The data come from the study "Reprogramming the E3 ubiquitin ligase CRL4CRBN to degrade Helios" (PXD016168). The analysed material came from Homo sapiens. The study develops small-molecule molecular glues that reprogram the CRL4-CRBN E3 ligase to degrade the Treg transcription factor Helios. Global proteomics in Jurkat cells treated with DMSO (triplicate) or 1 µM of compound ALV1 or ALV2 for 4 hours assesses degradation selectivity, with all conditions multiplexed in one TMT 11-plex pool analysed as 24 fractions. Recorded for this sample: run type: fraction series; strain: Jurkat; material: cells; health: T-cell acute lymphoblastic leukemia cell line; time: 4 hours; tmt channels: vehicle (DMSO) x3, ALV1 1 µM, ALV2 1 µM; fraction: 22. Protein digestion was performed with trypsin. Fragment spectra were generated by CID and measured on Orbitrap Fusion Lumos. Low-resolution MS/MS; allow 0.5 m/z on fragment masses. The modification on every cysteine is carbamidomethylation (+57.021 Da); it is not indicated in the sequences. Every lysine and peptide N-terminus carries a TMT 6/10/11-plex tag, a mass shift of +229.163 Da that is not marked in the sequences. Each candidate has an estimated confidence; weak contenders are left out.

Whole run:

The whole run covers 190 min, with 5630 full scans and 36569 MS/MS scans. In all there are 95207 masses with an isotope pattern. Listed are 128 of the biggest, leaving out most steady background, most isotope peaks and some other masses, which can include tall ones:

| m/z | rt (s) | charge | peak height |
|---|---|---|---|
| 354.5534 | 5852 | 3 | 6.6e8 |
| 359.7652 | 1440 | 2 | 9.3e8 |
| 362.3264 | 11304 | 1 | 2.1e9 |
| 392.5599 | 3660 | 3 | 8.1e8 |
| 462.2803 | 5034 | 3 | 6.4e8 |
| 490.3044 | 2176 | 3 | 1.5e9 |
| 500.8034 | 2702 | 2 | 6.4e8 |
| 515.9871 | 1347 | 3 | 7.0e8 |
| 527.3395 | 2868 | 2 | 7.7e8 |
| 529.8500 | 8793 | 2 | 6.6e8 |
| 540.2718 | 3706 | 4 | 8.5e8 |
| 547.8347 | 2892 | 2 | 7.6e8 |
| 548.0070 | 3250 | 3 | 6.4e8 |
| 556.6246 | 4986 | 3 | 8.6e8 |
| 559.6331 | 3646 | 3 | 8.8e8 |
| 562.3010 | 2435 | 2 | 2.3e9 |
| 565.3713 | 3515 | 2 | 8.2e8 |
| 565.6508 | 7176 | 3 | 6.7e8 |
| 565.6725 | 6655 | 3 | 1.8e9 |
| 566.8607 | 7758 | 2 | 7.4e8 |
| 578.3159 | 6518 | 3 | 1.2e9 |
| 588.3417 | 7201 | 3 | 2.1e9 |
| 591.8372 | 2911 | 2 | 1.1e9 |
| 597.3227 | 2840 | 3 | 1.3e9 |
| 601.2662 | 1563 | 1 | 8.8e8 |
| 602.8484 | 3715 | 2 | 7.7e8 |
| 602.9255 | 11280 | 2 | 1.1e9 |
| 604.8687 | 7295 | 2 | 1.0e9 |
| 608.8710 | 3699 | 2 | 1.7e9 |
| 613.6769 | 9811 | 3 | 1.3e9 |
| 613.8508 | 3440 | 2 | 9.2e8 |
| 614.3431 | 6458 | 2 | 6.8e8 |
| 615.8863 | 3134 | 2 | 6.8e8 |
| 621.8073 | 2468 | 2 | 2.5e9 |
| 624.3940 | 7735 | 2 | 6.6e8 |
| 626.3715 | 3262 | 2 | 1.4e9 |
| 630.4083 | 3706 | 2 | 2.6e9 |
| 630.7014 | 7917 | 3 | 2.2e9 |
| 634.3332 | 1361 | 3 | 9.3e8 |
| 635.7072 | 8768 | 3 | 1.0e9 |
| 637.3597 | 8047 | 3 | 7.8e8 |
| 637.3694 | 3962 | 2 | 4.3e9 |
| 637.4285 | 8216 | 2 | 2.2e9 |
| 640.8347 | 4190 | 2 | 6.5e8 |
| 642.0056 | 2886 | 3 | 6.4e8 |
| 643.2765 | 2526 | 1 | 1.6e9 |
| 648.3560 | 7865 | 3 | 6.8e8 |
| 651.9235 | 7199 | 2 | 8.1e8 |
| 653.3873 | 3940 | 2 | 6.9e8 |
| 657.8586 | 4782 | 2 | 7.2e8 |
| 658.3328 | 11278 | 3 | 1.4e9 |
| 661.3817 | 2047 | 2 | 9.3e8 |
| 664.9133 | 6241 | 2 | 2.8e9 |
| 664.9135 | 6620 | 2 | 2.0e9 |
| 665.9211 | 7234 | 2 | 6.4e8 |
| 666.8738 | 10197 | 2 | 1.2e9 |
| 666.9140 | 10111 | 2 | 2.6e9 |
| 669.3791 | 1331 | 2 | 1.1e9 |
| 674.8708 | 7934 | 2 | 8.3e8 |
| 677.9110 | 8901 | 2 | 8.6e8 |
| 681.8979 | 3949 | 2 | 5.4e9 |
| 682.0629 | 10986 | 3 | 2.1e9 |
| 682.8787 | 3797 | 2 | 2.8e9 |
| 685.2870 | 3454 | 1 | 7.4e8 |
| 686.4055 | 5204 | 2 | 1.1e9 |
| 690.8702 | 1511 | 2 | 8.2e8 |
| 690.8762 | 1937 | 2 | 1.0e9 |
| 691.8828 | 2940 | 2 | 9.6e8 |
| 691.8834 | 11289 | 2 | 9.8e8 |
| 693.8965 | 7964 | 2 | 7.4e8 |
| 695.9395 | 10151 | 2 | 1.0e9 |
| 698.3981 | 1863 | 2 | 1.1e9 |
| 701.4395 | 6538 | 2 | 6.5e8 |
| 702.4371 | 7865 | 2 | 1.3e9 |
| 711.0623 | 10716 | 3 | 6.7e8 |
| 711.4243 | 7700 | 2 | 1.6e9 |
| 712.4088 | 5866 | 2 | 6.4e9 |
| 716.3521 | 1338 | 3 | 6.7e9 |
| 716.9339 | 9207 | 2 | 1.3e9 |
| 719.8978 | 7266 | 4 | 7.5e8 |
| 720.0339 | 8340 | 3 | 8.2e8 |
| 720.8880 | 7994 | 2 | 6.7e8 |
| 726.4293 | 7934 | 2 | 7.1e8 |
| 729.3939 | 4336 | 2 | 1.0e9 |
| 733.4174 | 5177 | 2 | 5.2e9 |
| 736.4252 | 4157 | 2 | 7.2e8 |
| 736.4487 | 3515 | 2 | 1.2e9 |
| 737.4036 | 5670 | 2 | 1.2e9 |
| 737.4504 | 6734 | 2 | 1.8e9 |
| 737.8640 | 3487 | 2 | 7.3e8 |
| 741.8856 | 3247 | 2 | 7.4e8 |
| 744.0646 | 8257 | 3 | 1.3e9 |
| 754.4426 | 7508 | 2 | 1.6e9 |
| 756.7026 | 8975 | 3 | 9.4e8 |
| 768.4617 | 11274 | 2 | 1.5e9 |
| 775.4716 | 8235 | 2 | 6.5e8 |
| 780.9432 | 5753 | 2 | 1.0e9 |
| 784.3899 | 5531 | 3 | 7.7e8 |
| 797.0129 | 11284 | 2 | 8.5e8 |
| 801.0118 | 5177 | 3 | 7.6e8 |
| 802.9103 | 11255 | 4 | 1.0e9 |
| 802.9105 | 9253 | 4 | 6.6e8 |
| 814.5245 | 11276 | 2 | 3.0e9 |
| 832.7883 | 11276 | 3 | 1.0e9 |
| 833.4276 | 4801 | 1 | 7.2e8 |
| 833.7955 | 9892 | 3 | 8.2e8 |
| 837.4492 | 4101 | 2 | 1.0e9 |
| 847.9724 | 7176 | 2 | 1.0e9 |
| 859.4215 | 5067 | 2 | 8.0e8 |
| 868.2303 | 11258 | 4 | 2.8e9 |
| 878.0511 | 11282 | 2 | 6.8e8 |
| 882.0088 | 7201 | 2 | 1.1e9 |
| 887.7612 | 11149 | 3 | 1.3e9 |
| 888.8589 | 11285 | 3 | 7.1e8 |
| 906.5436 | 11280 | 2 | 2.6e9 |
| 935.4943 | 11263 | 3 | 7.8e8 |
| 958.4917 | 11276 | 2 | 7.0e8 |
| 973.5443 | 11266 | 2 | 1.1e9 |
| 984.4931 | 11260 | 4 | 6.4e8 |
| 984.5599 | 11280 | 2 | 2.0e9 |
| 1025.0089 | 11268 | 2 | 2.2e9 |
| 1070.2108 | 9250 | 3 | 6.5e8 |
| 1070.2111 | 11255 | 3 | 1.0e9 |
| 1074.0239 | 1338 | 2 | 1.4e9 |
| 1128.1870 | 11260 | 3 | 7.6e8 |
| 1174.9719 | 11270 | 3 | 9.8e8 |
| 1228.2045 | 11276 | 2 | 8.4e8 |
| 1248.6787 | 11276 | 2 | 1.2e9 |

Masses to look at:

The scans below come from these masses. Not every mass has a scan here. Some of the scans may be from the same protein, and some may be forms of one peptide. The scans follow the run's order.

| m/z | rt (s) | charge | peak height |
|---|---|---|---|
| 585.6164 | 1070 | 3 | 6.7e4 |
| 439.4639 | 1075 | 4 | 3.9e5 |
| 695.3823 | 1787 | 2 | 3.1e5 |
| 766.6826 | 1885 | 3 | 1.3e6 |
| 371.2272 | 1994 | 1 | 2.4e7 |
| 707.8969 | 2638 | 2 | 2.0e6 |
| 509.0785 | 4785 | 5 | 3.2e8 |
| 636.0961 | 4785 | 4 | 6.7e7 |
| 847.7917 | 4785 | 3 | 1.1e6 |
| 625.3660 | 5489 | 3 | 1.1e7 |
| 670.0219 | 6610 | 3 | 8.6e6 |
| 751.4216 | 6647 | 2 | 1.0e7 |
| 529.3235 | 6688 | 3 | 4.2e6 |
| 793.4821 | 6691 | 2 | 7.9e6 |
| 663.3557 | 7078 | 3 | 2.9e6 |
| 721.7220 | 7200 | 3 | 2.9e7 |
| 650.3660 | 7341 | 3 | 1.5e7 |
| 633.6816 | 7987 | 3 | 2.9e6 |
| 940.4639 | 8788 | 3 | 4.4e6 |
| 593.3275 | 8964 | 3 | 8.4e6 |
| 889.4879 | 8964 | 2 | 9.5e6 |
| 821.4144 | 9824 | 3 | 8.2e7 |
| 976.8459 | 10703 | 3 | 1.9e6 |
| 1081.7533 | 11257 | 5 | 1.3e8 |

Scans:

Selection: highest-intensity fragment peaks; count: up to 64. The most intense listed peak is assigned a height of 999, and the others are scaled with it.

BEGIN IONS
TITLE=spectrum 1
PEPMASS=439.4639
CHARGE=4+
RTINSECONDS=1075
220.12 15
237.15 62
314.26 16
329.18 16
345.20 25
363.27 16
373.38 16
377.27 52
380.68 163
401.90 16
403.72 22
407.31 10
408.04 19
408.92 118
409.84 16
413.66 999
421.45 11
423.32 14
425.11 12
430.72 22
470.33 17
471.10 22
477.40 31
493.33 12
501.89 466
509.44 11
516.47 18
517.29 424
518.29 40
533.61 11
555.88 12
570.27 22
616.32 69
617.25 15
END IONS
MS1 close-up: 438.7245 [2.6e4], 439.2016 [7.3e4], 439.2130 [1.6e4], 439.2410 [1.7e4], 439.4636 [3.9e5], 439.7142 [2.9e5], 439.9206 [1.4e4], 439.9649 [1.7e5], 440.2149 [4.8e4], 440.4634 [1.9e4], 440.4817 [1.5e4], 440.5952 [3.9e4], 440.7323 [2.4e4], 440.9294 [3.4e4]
Candidates:
- N[+0.9840]GDVHWGNCRPGR: 98%
What each peak is: 413.66 = y10(3+); 501.89 = y8(2+); 517.29 = b3; 380.68 = y6(2+) or y9(3+); 408.92 = y7(2+); 616.32 = b4; 377.27 = b5(2+); 518.29 = b3 iso1; 345.20 = b1; 570.27 = y9(2+); 617.25 = b4 iso1

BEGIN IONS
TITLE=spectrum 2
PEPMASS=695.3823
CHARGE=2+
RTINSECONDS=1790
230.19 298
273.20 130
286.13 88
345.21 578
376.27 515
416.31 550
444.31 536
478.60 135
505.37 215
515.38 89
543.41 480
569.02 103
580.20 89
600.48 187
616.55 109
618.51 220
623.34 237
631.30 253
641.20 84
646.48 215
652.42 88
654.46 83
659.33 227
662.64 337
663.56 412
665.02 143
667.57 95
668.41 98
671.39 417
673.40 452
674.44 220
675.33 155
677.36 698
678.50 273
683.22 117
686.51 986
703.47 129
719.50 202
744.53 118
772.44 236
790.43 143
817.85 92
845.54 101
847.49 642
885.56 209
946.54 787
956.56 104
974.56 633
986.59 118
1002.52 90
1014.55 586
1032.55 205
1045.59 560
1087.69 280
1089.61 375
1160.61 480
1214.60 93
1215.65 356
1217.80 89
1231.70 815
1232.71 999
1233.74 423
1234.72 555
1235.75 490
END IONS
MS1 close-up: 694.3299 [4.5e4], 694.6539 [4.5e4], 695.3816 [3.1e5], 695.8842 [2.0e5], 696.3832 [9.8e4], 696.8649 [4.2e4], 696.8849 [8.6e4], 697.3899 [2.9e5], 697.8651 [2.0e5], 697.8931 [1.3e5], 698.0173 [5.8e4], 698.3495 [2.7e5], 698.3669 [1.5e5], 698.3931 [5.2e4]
Candidates:
- DVVGSGTELQR: 99%
What each peak is: 686.51 = precursor-18(2+); 946.54 = y9; 847.49 = y8; 974.56 = b8; 345.21 = b1; 1045.59 = y10; 416.31 = y3 or a2; 444.31 = b2; 543.41 = b3; 1215.65 = b10; 1087.69 = b9; 772.44 = y7-18; 646.48 = y5; 600.48 = b4; 790.43 = y7; 703.47 = y6; 744.53 = b6; 956.56 = b8-18; 845.54 = b7; 515.38 = a3; 286.13 = y2-17

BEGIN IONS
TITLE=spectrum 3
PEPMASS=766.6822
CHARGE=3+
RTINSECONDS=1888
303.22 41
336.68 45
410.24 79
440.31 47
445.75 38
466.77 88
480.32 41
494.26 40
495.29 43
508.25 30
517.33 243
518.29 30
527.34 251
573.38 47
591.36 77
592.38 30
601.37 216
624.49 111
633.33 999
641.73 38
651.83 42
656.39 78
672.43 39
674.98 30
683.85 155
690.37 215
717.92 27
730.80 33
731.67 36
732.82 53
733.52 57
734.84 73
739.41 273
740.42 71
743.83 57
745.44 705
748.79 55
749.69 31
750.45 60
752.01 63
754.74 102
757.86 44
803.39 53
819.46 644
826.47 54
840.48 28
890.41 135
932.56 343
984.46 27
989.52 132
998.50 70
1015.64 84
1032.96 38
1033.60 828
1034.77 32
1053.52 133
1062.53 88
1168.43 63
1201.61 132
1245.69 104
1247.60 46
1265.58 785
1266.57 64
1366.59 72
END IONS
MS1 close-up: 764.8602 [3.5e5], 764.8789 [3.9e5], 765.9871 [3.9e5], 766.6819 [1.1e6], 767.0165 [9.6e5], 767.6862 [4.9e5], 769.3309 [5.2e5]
Candidates:
- NCSVELTPDYSM[+15.9949]ESHQR: 99%
What each peak is: 633.33 = y10(2+); 1033.60 = b7; 1265.58 = y10; 819.46 = b5; 932.56 = b6; 739.41 = b11-18(2+); 527.34 = y4; 517.33 = b7(2+); 690.37 = b4; 683.85 = y11(2+); 890.41 = y7; 1053.52 = y8; 989.52 = b15-18(2+); 624.49 = y10-18(2+); 1245.69 = b9; 466.77 = b6(2+); 1062.53 = b16(2+); 1015.64 = b7-18; 656.39 = y5; 591.36 = b3; 1366.59 = y11; 998.50 = b15(2+); 1266.57 = y10 iso1; 803.39 = y6; 440.31 = y3; 573.38 = b3-18; 1247.60 = y10-18; 303.22 = y2; 672.43 = b4-18; 445.75 = y7(2+); 1034.77 = b7 iso1; 592.38 = b3 iso1

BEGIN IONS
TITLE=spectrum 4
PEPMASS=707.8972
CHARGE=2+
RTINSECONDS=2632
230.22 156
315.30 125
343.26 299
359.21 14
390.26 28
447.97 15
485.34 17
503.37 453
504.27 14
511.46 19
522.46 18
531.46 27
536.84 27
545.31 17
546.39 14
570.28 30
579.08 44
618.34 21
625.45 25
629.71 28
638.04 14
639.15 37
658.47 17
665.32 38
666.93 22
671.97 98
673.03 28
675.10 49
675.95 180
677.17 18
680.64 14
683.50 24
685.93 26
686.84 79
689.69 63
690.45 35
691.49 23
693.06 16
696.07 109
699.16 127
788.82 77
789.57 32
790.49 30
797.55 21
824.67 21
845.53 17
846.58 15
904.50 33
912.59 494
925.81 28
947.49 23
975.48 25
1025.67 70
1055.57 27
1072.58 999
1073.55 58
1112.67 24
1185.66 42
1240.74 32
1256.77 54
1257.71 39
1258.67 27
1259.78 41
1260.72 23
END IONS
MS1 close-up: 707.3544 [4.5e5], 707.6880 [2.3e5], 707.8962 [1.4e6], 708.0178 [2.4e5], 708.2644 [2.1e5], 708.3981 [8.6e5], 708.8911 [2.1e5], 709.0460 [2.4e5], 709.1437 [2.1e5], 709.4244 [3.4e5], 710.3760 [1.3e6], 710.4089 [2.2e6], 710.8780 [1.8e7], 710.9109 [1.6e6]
Candidates:
- LPANTADISQR: 99%
What each peak is: 1072.58 = y10; 912.59 = b7; 503.37 = y4; 343.26 = b1; 699.16 = precursor-18(2+); 315.30 = a1; 1025.67 = b8; 1073.55 = y10 iso1; 904.50 = y8; 1240.74 = b10; 390.26 = y3; 536.84 = y10(2+); 1055.57 = y10-17; 625.45 = b4; 975.48 = y9; 1112.67 = b9; 618.34 = y5; 797.55 = b6; 504.27 = y4 iso1

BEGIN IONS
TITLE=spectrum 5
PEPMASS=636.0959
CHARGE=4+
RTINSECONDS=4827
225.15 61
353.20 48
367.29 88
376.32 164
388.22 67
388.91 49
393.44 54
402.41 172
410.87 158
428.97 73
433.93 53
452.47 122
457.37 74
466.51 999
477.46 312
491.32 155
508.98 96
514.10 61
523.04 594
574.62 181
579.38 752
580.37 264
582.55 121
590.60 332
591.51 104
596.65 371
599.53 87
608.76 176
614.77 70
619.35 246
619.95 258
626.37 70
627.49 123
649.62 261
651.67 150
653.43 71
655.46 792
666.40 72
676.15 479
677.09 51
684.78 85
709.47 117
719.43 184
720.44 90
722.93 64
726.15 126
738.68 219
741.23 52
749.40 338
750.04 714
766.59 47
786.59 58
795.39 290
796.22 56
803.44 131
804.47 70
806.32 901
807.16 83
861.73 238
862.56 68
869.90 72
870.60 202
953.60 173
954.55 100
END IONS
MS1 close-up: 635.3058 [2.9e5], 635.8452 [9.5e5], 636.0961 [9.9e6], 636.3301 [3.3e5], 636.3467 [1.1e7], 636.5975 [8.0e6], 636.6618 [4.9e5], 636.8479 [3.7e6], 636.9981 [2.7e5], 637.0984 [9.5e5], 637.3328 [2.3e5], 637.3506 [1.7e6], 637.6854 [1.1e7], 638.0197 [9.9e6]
Candidates:
- HPDSHQLFIGNLPHEVDK: 99%
What each peak is: 466.51 = b6(2+); 806.32 = y12(2+); 655.46 = y15(3+); 579.38 = b3; 523.04 = b7(2+); 676.15 = y10(2+); 596.65 = b8(2+); 749.40 = y11(2+); 590.60 = y3; 477.46 = y6(2+); 580.37 = b3 iso1; 619.35 = y9(2+); 738.68 = b11(2+); 719.43 = y4; 953.60 = y6; 402.41 = b5(2+); 376.32 = y1; 491.32 = y2; 651.67 = b15(3+); 803.44 = b5; 591.51 = y3 iso1; 954.55 = y6 iso1; 720.44 = y4 iso1; 367.29 = b1; 428.97 = y5(2+); 666.40 = b4; 804.47 = b5 iso1

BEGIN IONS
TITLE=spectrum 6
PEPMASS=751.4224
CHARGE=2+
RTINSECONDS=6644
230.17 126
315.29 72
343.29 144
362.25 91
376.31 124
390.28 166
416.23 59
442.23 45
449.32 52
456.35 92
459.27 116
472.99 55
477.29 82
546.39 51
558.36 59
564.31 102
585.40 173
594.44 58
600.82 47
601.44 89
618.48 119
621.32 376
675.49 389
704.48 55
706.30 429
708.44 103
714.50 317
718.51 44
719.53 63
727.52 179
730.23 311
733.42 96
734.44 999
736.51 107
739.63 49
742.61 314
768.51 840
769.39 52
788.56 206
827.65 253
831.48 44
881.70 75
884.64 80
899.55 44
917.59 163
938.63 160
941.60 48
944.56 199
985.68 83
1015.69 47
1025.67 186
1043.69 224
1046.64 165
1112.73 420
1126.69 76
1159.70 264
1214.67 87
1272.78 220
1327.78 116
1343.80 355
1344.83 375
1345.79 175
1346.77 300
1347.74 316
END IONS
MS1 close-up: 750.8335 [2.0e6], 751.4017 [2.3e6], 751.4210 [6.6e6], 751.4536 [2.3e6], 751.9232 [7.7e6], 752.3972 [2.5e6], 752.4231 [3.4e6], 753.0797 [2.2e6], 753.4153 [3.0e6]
Candidates:
- CSSGIPLVGNLR: 99%
What each peak is: 734.44 = b5; 768.51 = y7; 1112.73 = y11; 621.32 = b4; 742.61 = precursor-18(2+); 1043.69 = b8; 944.56 = b7; 1025.67 = y10 or b8-18; 390.28 = b1; 938.63 = y9; 459.27 = b2-18 or y4; 1327.78 = b11; 564.31 = b3; 362.25 = a1; 1214.67 = b10; 477.29 = b2; 881.70 = y8; 558.36 = y5; 769.39 = y7 iso1; 449.32 = a2; 546.39 = b3-18; 1015.69 = a8; 442.23 = y4-17; 831.48 = b6

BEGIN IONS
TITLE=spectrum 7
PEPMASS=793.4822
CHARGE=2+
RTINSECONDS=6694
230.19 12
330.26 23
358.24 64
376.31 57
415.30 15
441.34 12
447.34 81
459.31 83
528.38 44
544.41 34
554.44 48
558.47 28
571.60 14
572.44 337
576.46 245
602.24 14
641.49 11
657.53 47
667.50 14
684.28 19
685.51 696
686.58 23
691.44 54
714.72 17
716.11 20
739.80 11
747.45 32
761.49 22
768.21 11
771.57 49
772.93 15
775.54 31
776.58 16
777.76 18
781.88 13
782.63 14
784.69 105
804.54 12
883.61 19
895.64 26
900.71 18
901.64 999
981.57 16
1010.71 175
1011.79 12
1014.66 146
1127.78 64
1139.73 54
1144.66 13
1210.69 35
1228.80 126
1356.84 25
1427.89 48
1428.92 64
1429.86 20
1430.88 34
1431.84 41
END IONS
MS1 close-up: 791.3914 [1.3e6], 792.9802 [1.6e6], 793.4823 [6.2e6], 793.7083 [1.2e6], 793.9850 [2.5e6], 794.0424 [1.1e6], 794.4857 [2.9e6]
Candidates:
- QTLIPIDEAK: 99%
What each peak is: 901.64 = y6; 685.51 = b4; 572.44 = b3; 576.46 = y3; 1010.71 = b7; 1014.66 = y7; 1228.80 = y9; 784.69 = precursor-18(2+); 459.31 = b2; 447.34 = y2; 1127.78 = y8; 358.24 = b1; 376.31 = y1; 1139.73 = b8; 691.44 = y4; 554.44 = b3-18; 657.53 = a4; 544.41 = a3; 558.47 = y3-18; 895.64 = b6; 686.58 = b4 iso1; 330.26 = a1; 883.61 = y6-18; 667.50 = b4-18; 1011.79 = b7 iso1; 441.34 = b2-18

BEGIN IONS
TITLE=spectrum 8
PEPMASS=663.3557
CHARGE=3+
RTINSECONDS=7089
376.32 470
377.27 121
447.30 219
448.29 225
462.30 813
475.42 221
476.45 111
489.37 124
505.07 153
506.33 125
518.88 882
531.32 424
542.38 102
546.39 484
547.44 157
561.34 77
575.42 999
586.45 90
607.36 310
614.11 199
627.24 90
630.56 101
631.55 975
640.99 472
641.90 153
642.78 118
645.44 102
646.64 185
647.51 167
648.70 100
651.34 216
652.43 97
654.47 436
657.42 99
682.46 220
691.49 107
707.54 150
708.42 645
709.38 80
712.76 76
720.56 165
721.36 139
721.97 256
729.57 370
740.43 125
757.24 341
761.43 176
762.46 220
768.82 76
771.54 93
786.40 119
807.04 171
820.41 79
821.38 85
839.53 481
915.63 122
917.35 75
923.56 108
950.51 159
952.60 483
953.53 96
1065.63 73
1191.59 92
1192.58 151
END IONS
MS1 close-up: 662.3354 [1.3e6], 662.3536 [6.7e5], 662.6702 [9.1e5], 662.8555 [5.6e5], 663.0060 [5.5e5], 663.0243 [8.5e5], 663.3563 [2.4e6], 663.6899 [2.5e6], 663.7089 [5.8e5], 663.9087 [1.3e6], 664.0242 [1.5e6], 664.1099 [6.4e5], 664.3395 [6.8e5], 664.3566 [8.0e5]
Candidates:
- WDPTGHILMTCAK: 99%
What each peak is: 575.42 = b8(2+); 518.88 = b7(2+); 462.30 = b6(2+); 708.42 = y4; 952.60 = y6; 839.53 = y5; 640.99 = b9(2+); 376.32 = y1; 531.32 = b2; 729.57 = y11(2+); 607.36 = y3; 682.46 = b10-18(2+); 762.46 = b11-18(2+); 447.30 = y2; 807.04 = b12(2+); 720.56 = y11-18(2+); 377.27 = y1 iso1; 786.40 = b5; 923.56 = b6; 691.49 = b10(2+) or y4-17; 630.56 = y9(2+); 657.42 = precursor-18(3+); 953.53 = y6 iso1; 771.54 = b11(2+); 709.38 = y4 iso1; 1065.63 = y7

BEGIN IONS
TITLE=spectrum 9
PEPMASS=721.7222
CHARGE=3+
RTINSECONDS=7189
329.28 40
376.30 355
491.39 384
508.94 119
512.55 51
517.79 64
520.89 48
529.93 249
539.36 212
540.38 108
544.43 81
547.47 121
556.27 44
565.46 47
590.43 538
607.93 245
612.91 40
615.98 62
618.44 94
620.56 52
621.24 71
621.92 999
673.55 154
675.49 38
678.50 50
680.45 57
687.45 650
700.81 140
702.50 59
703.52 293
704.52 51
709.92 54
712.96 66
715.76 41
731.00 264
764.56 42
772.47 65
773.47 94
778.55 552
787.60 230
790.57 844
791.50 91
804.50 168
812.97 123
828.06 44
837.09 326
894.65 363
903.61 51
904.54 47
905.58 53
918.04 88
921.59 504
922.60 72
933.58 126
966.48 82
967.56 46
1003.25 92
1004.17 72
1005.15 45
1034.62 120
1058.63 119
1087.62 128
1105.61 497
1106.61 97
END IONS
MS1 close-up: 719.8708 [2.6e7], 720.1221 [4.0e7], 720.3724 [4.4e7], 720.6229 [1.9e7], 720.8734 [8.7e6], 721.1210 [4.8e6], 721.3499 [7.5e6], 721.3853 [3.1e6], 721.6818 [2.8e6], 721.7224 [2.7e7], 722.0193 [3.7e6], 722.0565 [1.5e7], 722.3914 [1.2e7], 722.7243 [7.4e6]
Candidates:
- VFAAGEETAHMSLVDK: 99%
What each peak is: 621.92 = b10(2+); 790.57 = y5; 687.45 = b11(2+); 778.55 = b13-18(2+); 590.43 = y3; 921.59 = y6; 1105.61 = b9; 491.39 = y2; 894.65 = b15(2+); 376.30 = y1; 837.09 = b14(2+); 703.52 = y4; 731.00 = b12(2+); 529.93 = y7(2+); 787.60 = b13(2+); 804.50 = b6; 1087.62 = b9-18; 933.58 = b7; 547.47 = b3; 1034.62 = b8; 508.94 = b8-18(2+); 1058.63 = y7; 1106.61 = b9 iso1; 618.44 = b4; 773.47 = y12(2+); 791.50 = y5 iso1; 918.04 = y15(2+); 544.43 = b9-18(2+); 922.60 = y6 iso1; 772.47 = y5-18; 517.79 = b8(2+); 615.98 = y9(2+); 680.45 = y10(2+); 905.58 = a7; 704.52 = y4 iso1; 903.61 = y6-18; 678.50 = b11-18(2+); 565.46 = y8(2+); 828.06 = b14-18(2+); 329.28 = b1; 612.91 = b10-18(2+); 675.49 = b5

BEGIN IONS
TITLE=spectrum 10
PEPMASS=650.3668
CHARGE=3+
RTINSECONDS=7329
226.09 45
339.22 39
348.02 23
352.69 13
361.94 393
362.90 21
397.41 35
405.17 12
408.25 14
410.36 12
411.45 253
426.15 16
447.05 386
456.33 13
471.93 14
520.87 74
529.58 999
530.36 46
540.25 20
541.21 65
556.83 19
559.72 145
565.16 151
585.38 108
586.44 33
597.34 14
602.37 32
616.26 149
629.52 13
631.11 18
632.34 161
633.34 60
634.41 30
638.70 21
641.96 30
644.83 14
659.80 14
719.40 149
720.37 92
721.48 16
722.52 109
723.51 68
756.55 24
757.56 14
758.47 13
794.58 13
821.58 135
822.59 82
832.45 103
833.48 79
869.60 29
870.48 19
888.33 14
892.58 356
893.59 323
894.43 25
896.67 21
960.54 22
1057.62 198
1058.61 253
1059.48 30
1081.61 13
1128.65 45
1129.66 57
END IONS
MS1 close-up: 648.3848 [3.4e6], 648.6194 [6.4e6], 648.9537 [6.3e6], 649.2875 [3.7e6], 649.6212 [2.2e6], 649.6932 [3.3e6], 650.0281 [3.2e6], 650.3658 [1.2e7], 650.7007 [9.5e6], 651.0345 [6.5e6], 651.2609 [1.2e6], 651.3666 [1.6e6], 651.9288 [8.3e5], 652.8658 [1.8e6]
Candidates:
- LLEHVAPQLSPSCLR: 99%
What each peak is: 529.58 = y9(2+); 361.94 = b4(2+); 447.05 = b6(2+); 892.58 = b6; 411.45 = b5(2+); 1057.62 = y9; 632.34 = y5; 565.16 = y10(2+); 616.26 = b9(2+); 719.40 = y6; 559.72 = b8(2+); 821.58 = b5; 722.52 = b4; 585.38 = b3; 832.45 = y7; 822.59 = b5 iso1; 633.34 = y5 iso1; 1128.65 = y10; 586.44 = b3 iso1; 960.54 = y8

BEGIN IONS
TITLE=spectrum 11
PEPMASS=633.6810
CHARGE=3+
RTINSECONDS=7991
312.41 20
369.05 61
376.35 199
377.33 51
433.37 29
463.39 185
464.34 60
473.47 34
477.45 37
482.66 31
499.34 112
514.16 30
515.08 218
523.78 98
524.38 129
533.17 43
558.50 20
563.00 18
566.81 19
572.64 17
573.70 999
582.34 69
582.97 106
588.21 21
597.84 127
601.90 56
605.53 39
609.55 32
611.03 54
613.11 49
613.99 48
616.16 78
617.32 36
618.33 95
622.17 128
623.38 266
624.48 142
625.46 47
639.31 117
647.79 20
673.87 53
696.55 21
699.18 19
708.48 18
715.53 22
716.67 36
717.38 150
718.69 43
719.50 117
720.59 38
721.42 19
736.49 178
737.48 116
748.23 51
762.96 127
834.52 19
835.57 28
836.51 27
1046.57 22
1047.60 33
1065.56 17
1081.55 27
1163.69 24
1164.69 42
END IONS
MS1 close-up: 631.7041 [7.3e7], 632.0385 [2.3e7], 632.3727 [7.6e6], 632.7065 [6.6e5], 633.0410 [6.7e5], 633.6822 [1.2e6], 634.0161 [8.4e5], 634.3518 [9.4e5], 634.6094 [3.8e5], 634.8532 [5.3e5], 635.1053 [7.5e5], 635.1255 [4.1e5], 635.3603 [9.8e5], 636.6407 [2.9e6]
Candidates:
- EEVQFTTVLCSK: 99%
What each peak is: 573.70 = b8-18(2+); 623.38 = y3; 376.35 = y1; 463.39 = y2; 736.49 = y4; 624.48 = y3 iso1; 639.31 = b9(2+); 523.78 = b7-18(2+); 582.34 = b8(2+); 464.34 = y2 iso1; 377.33 = y1 iso1; 835.57 = y5; 1163.69 = b8; 1046.57 = b7-18; 715.53 = b4

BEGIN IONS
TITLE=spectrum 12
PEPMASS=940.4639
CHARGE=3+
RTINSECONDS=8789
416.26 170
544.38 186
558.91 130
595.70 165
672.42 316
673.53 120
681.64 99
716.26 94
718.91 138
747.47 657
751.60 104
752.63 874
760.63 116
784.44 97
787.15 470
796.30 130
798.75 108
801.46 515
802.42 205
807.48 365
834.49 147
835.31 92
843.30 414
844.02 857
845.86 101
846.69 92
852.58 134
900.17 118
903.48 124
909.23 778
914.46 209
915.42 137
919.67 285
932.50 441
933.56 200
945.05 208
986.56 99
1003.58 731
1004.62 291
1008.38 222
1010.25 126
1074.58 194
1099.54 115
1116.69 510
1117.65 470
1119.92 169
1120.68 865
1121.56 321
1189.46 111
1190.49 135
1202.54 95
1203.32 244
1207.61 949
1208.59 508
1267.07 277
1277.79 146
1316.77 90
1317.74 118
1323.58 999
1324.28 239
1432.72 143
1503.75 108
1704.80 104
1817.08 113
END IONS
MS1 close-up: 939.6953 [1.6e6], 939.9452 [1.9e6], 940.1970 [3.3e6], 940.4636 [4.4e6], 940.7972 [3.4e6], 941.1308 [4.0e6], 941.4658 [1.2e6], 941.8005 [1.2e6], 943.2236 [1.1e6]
Candidates:
- EPEESMSTSPQASIIAMEQQQLR: 99%
What each peak is: 1323.58 = b22(2+); 1207.61 = b9; 752.63 = b12(2+); 1120.68 = b8; 909.23 = b15(2+); 1003.58 = y8; 801.46 = y6 or b5; 1116.69 = y9; 1208.59 = b9 iso1; 787.15 = b13-18(2+); 932.50 = y7 or b6; 1121.56 = b8 iso1; 672.42 = y5; 1004.62 = y8 iso1; 1267.07 = b21(2+); 914.46 = b6-18 or y7-18; 1074.58 = b18(2+); 544.38 = y4; 416.26 = y3; 1432.72 = b11; 852.58 = b14(2+); 796.30 = b13(2+); 558.91 = y9(2+); 1010.25 = y18(2+) or b17(2+); 673.53 = y5 iso1; 900.17 = b15-18(2+); 1099.54 = y9-17; 1817.08 = b15; 1503.75 = b12; 986.56 = y8-17; 784.44 = y6-17 or b5-17; 1202.54 = b20(2+); 1316.77 = y11

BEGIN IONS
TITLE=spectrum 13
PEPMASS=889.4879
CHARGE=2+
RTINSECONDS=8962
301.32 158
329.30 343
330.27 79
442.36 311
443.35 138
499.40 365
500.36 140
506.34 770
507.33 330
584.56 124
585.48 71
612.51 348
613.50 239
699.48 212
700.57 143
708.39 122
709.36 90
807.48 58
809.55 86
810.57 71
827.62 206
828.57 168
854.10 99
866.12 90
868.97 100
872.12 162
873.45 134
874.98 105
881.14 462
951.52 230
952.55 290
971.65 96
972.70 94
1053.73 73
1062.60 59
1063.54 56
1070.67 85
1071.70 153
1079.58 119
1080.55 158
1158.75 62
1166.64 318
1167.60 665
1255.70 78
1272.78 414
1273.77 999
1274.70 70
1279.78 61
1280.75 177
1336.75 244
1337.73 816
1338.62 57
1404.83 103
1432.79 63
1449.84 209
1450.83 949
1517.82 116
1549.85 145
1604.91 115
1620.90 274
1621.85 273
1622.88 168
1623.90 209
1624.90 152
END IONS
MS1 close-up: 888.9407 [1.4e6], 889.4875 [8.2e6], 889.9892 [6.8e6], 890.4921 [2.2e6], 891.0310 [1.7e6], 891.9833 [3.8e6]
Candidates:
- VLGLSQGSVSDMLSR: 99%
What each peak is: 506.34 = y4; 1272.78 = b11; 499.40 = b3; 612.51 = b4; 329.30 = b1; 507.33 = y4 iso1; 1166.64 = y11; 442.36 = b2; 1336.75 = y13; 951.52 = y9; 699.48 = b5; 1449.84 = y14; 827.62 = b6; 301.32 = a1; 500.36 = b3 iso1; 584.56 = a4; 708.39 = y6; 1079.58 = y10; 971.65 = b8; 809.55 = b6-18; 1070.67 = b9; 1255.70 = b11-17; 1053.73 = b9-17; 1432.79 = y14-17; 1279.78 = y12; 1062.60 = y10-17; 807.48 = y7

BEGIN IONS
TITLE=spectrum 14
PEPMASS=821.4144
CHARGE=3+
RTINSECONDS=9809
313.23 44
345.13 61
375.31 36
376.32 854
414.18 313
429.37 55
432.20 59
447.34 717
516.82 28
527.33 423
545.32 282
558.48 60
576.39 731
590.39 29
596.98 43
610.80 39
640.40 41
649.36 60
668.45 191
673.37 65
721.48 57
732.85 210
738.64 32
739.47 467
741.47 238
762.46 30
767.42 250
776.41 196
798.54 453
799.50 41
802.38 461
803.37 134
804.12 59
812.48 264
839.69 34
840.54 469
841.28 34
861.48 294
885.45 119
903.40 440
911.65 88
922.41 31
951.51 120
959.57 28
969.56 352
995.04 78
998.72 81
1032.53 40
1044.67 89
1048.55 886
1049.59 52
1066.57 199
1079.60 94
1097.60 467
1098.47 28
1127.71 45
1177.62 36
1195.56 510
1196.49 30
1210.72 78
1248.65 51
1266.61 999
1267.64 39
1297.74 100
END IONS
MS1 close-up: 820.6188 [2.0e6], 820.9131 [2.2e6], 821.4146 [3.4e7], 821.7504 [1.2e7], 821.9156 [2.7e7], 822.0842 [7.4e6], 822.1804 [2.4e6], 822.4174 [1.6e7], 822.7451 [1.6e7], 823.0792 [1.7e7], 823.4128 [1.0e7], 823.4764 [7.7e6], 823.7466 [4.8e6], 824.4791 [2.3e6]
Candidates:
- EHQNFFGMDESLGPVAVSLR: 99%
What each peak is: 798.54 = y8; 861.48 = b13(2+); 545.32 = y5; 767.42 = b11-18(2+); 741.47 = y7; 732.85 = b10(2+); 776.41 = b11(2+); 668.45 = b9(2+); 885.45 = b5; 1044.67 = b17(2+); 911.65 = y9; 998.72 = y10; 995.04 = b16(2+); 1127.71 = y11; 799.50 = y8 iso1; 1032.53 = b6; 610.80 = b8(2+); 375.31 = y3; 959.57 = b15(2+); 516.82 = b6(2+)

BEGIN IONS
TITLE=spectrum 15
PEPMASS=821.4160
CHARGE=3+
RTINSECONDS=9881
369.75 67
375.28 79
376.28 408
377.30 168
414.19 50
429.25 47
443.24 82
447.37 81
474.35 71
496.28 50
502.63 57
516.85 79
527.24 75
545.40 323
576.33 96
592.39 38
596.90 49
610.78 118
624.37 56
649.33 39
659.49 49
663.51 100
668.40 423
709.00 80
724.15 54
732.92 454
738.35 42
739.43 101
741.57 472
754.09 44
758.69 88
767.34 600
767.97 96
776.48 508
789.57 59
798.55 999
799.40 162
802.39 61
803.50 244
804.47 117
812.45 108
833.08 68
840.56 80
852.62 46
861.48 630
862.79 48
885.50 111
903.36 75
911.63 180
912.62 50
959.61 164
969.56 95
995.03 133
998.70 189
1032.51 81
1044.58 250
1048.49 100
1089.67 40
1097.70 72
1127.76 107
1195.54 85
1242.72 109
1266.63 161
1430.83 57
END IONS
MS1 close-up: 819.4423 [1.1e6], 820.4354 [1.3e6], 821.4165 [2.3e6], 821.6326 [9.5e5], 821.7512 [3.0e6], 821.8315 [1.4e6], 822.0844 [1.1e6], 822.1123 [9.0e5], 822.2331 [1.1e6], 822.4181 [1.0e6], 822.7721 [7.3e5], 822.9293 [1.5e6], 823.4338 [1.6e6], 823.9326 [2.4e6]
Same precursor as scan 14. Recurring here: scan 14's b17(2+), y3, y5, y7, y8, y9, y10 and y11.
Candidates:
- EHQNFFGMDESLGPVAVSLR: 99%
What each peak is: 798.55 = y8; 861.48 = b13(2+); 767.34 = b11-18(2+); 776.48 = b11(2+); 741.57 = y7; 732.92 = b10(2+); 668.40 = b9(2+); 545.40 = y5; 1044.58 = b17(2+); 998.70 = y10; 911.63 = y9; 959.61 = b15(2+); 799.40 = y8 iso1; 995.03 = b16(2+); 610.78 = b8(2+); 885.50 = b5; 1242.72 = y12; 1127.76 = y11; 443.24 = b5(2+); 1032.51 = b6; 375.28 = y3; 516.85 = b6(2+); 474.35 = y4; 833.08 = b12(2+); 369.75 = b4(2+); 789.57 = y15(2+); 1430.83 = y14; 624.37 = b3; 912.62 = y9 iso1; 496.28 = b2; 852.62 = b13-18(2+); 738.35 = b4; 1089.67 = b7

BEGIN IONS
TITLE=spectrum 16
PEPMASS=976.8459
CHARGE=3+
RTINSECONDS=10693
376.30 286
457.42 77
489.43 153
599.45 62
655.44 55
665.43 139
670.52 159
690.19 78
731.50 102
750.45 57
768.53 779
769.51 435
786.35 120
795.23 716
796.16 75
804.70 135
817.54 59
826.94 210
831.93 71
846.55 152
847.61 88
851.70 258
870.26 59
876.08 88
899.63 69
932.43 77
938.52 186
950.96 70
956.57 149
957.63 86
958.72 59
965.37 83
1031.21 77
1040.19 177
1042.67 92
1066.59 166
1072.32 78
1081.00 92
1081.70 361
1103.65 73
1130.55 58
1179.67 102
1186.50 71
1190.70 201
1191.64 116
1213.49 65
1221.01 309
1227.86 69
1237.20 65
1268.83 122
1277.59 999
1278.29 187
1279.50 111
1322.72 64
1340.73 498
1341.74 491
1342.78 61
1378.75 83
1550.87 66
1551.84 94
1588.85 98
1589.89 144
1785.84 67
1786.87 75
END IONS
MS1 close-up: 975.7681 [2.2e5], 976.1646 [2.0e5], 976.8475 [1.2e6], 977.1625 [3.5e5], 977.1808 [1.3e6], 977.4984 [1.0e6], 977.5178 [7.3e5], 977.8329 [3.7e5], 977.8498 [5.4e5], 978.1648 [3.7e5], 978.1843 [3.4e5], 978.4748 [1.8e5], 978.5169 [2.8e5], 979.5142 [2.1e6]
Candidates:
- VGAPTIPDSCLPLGMSQEDNQLK: 99%
What each peak is: 1277.59 = b22(2+); 768.53 = b6; 795.23 = y12(2+); 1340.73 = b11; 1341.74 = b11 iso1; 769.51 = b6 iso1; 1221.01 = b21(2+); 376.30 = y1; 851.70 = y13(2+); 1190.70 = y8; 489.43 = y2; 846.55 = y5; 1589.89 = b14-18; 804.70 = b14(2+); 1191.64 = y8 iso1; 731.50 = y4; 1588.85 = y12; 1081.00 = y17(2+); 1378.75 = y10; 690.19 = y10(2+); 457.42 = b3; 1103.65 = y7; 1550.87 = b13; 1322.72 = b11-18; 599.45 = y3-18; 870.26 = b15(2+); 750.45 = b6-18; 655.44 = b5

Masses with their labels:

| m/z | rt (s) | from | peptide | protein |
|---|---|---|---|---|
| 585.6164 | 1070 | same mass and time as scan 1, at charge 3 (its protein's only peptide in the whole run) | N[+0.9840]GDVHWGNCRPGR | CXorf38 (rests on one peptide) |
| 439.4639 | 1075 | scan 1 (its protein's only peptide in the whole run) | N[+0.9840]GDVHWGNCRPGR | CXorf38 (rests on one peptide) |
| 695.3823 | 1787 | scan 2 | DVVGSGTELQR | BCAS3 |
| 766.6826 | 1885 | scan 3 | NCSVELTPDYSM[+15.9949]ESHQR | SGSM3 |
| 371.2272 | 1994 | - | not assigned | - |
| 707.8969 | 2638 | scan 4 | LPANTADISQR | HERC1 |
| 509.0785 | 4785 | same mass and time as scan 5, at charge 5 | HPDSHQLFIGNLPHEVDK | G3BP1 |
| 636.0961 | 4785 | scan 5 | HPDSHQLFIGNLPHEVDK | G3BP1 |
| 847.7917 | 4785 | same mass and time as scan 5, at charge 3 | HPDSHQLFIGNLPHEVDK | G3BP1 |
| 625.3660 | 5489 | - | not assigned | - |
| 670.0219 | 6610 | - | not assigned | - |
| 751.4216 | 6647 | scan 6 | CSSGIPLVGNLR | HERC1 |
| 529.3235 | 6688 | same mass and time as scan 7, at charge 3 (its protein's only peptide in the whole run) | QTLIPIDEAK | IPO4 (rests on one peptide) |
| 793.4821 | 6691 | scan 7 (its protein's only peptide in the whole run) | QTLIPIDEAK | IPO4 (rests on one peptide) |
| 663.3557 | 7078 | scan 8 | WDPTGHILMTCAK | HERC1 |
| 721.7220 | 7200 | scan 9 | VFAAGEETAHMSLVDK | RFC1 |
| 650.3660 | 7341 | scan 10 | LLEHVAPQLSPSCLR | SIPA1 |
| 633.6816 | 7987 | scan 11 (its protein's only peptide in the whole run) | EEVQFTTVLCSK | FHIP2B (rests on one peptide) |
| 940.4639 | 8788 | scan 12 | EPEESMSTSPQASIIAMEQQQLR | HERC1 |
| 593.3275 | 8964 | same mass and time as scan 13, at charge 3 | VLGLSQGSVSDMLSR | CUX1 (or a close relative) |
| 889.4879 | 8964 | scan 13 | VLGLSQGSVSDMLSR | CUX1 (or a close relative) |
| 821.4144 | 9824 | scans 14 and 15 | EHQNFFGMDESLGPVAVSLR | SIPA1 |
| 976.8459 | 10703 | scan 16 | VGAPTIPDSCLPLGMSQEDNQLK | CLP1 |
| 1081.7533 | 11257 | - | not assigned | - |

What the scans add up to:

- Scans 4, 6, 8 and 12: 4 peptides of Probable E3 ubiquitin-protein ligase HERC1 (HERC1, Q15751). These scans cover residues 1611-1633, 1941-1952, 3634-3646 and 4782-4792 of its 4861 residues.
- Scans 10, 14 and 15: 2 peptides of Signal-induced proliferation-associated protein 1 (SIPA1, Q96FS4). These scans cover residues 227-246 and 295-309 of its 1042 residues.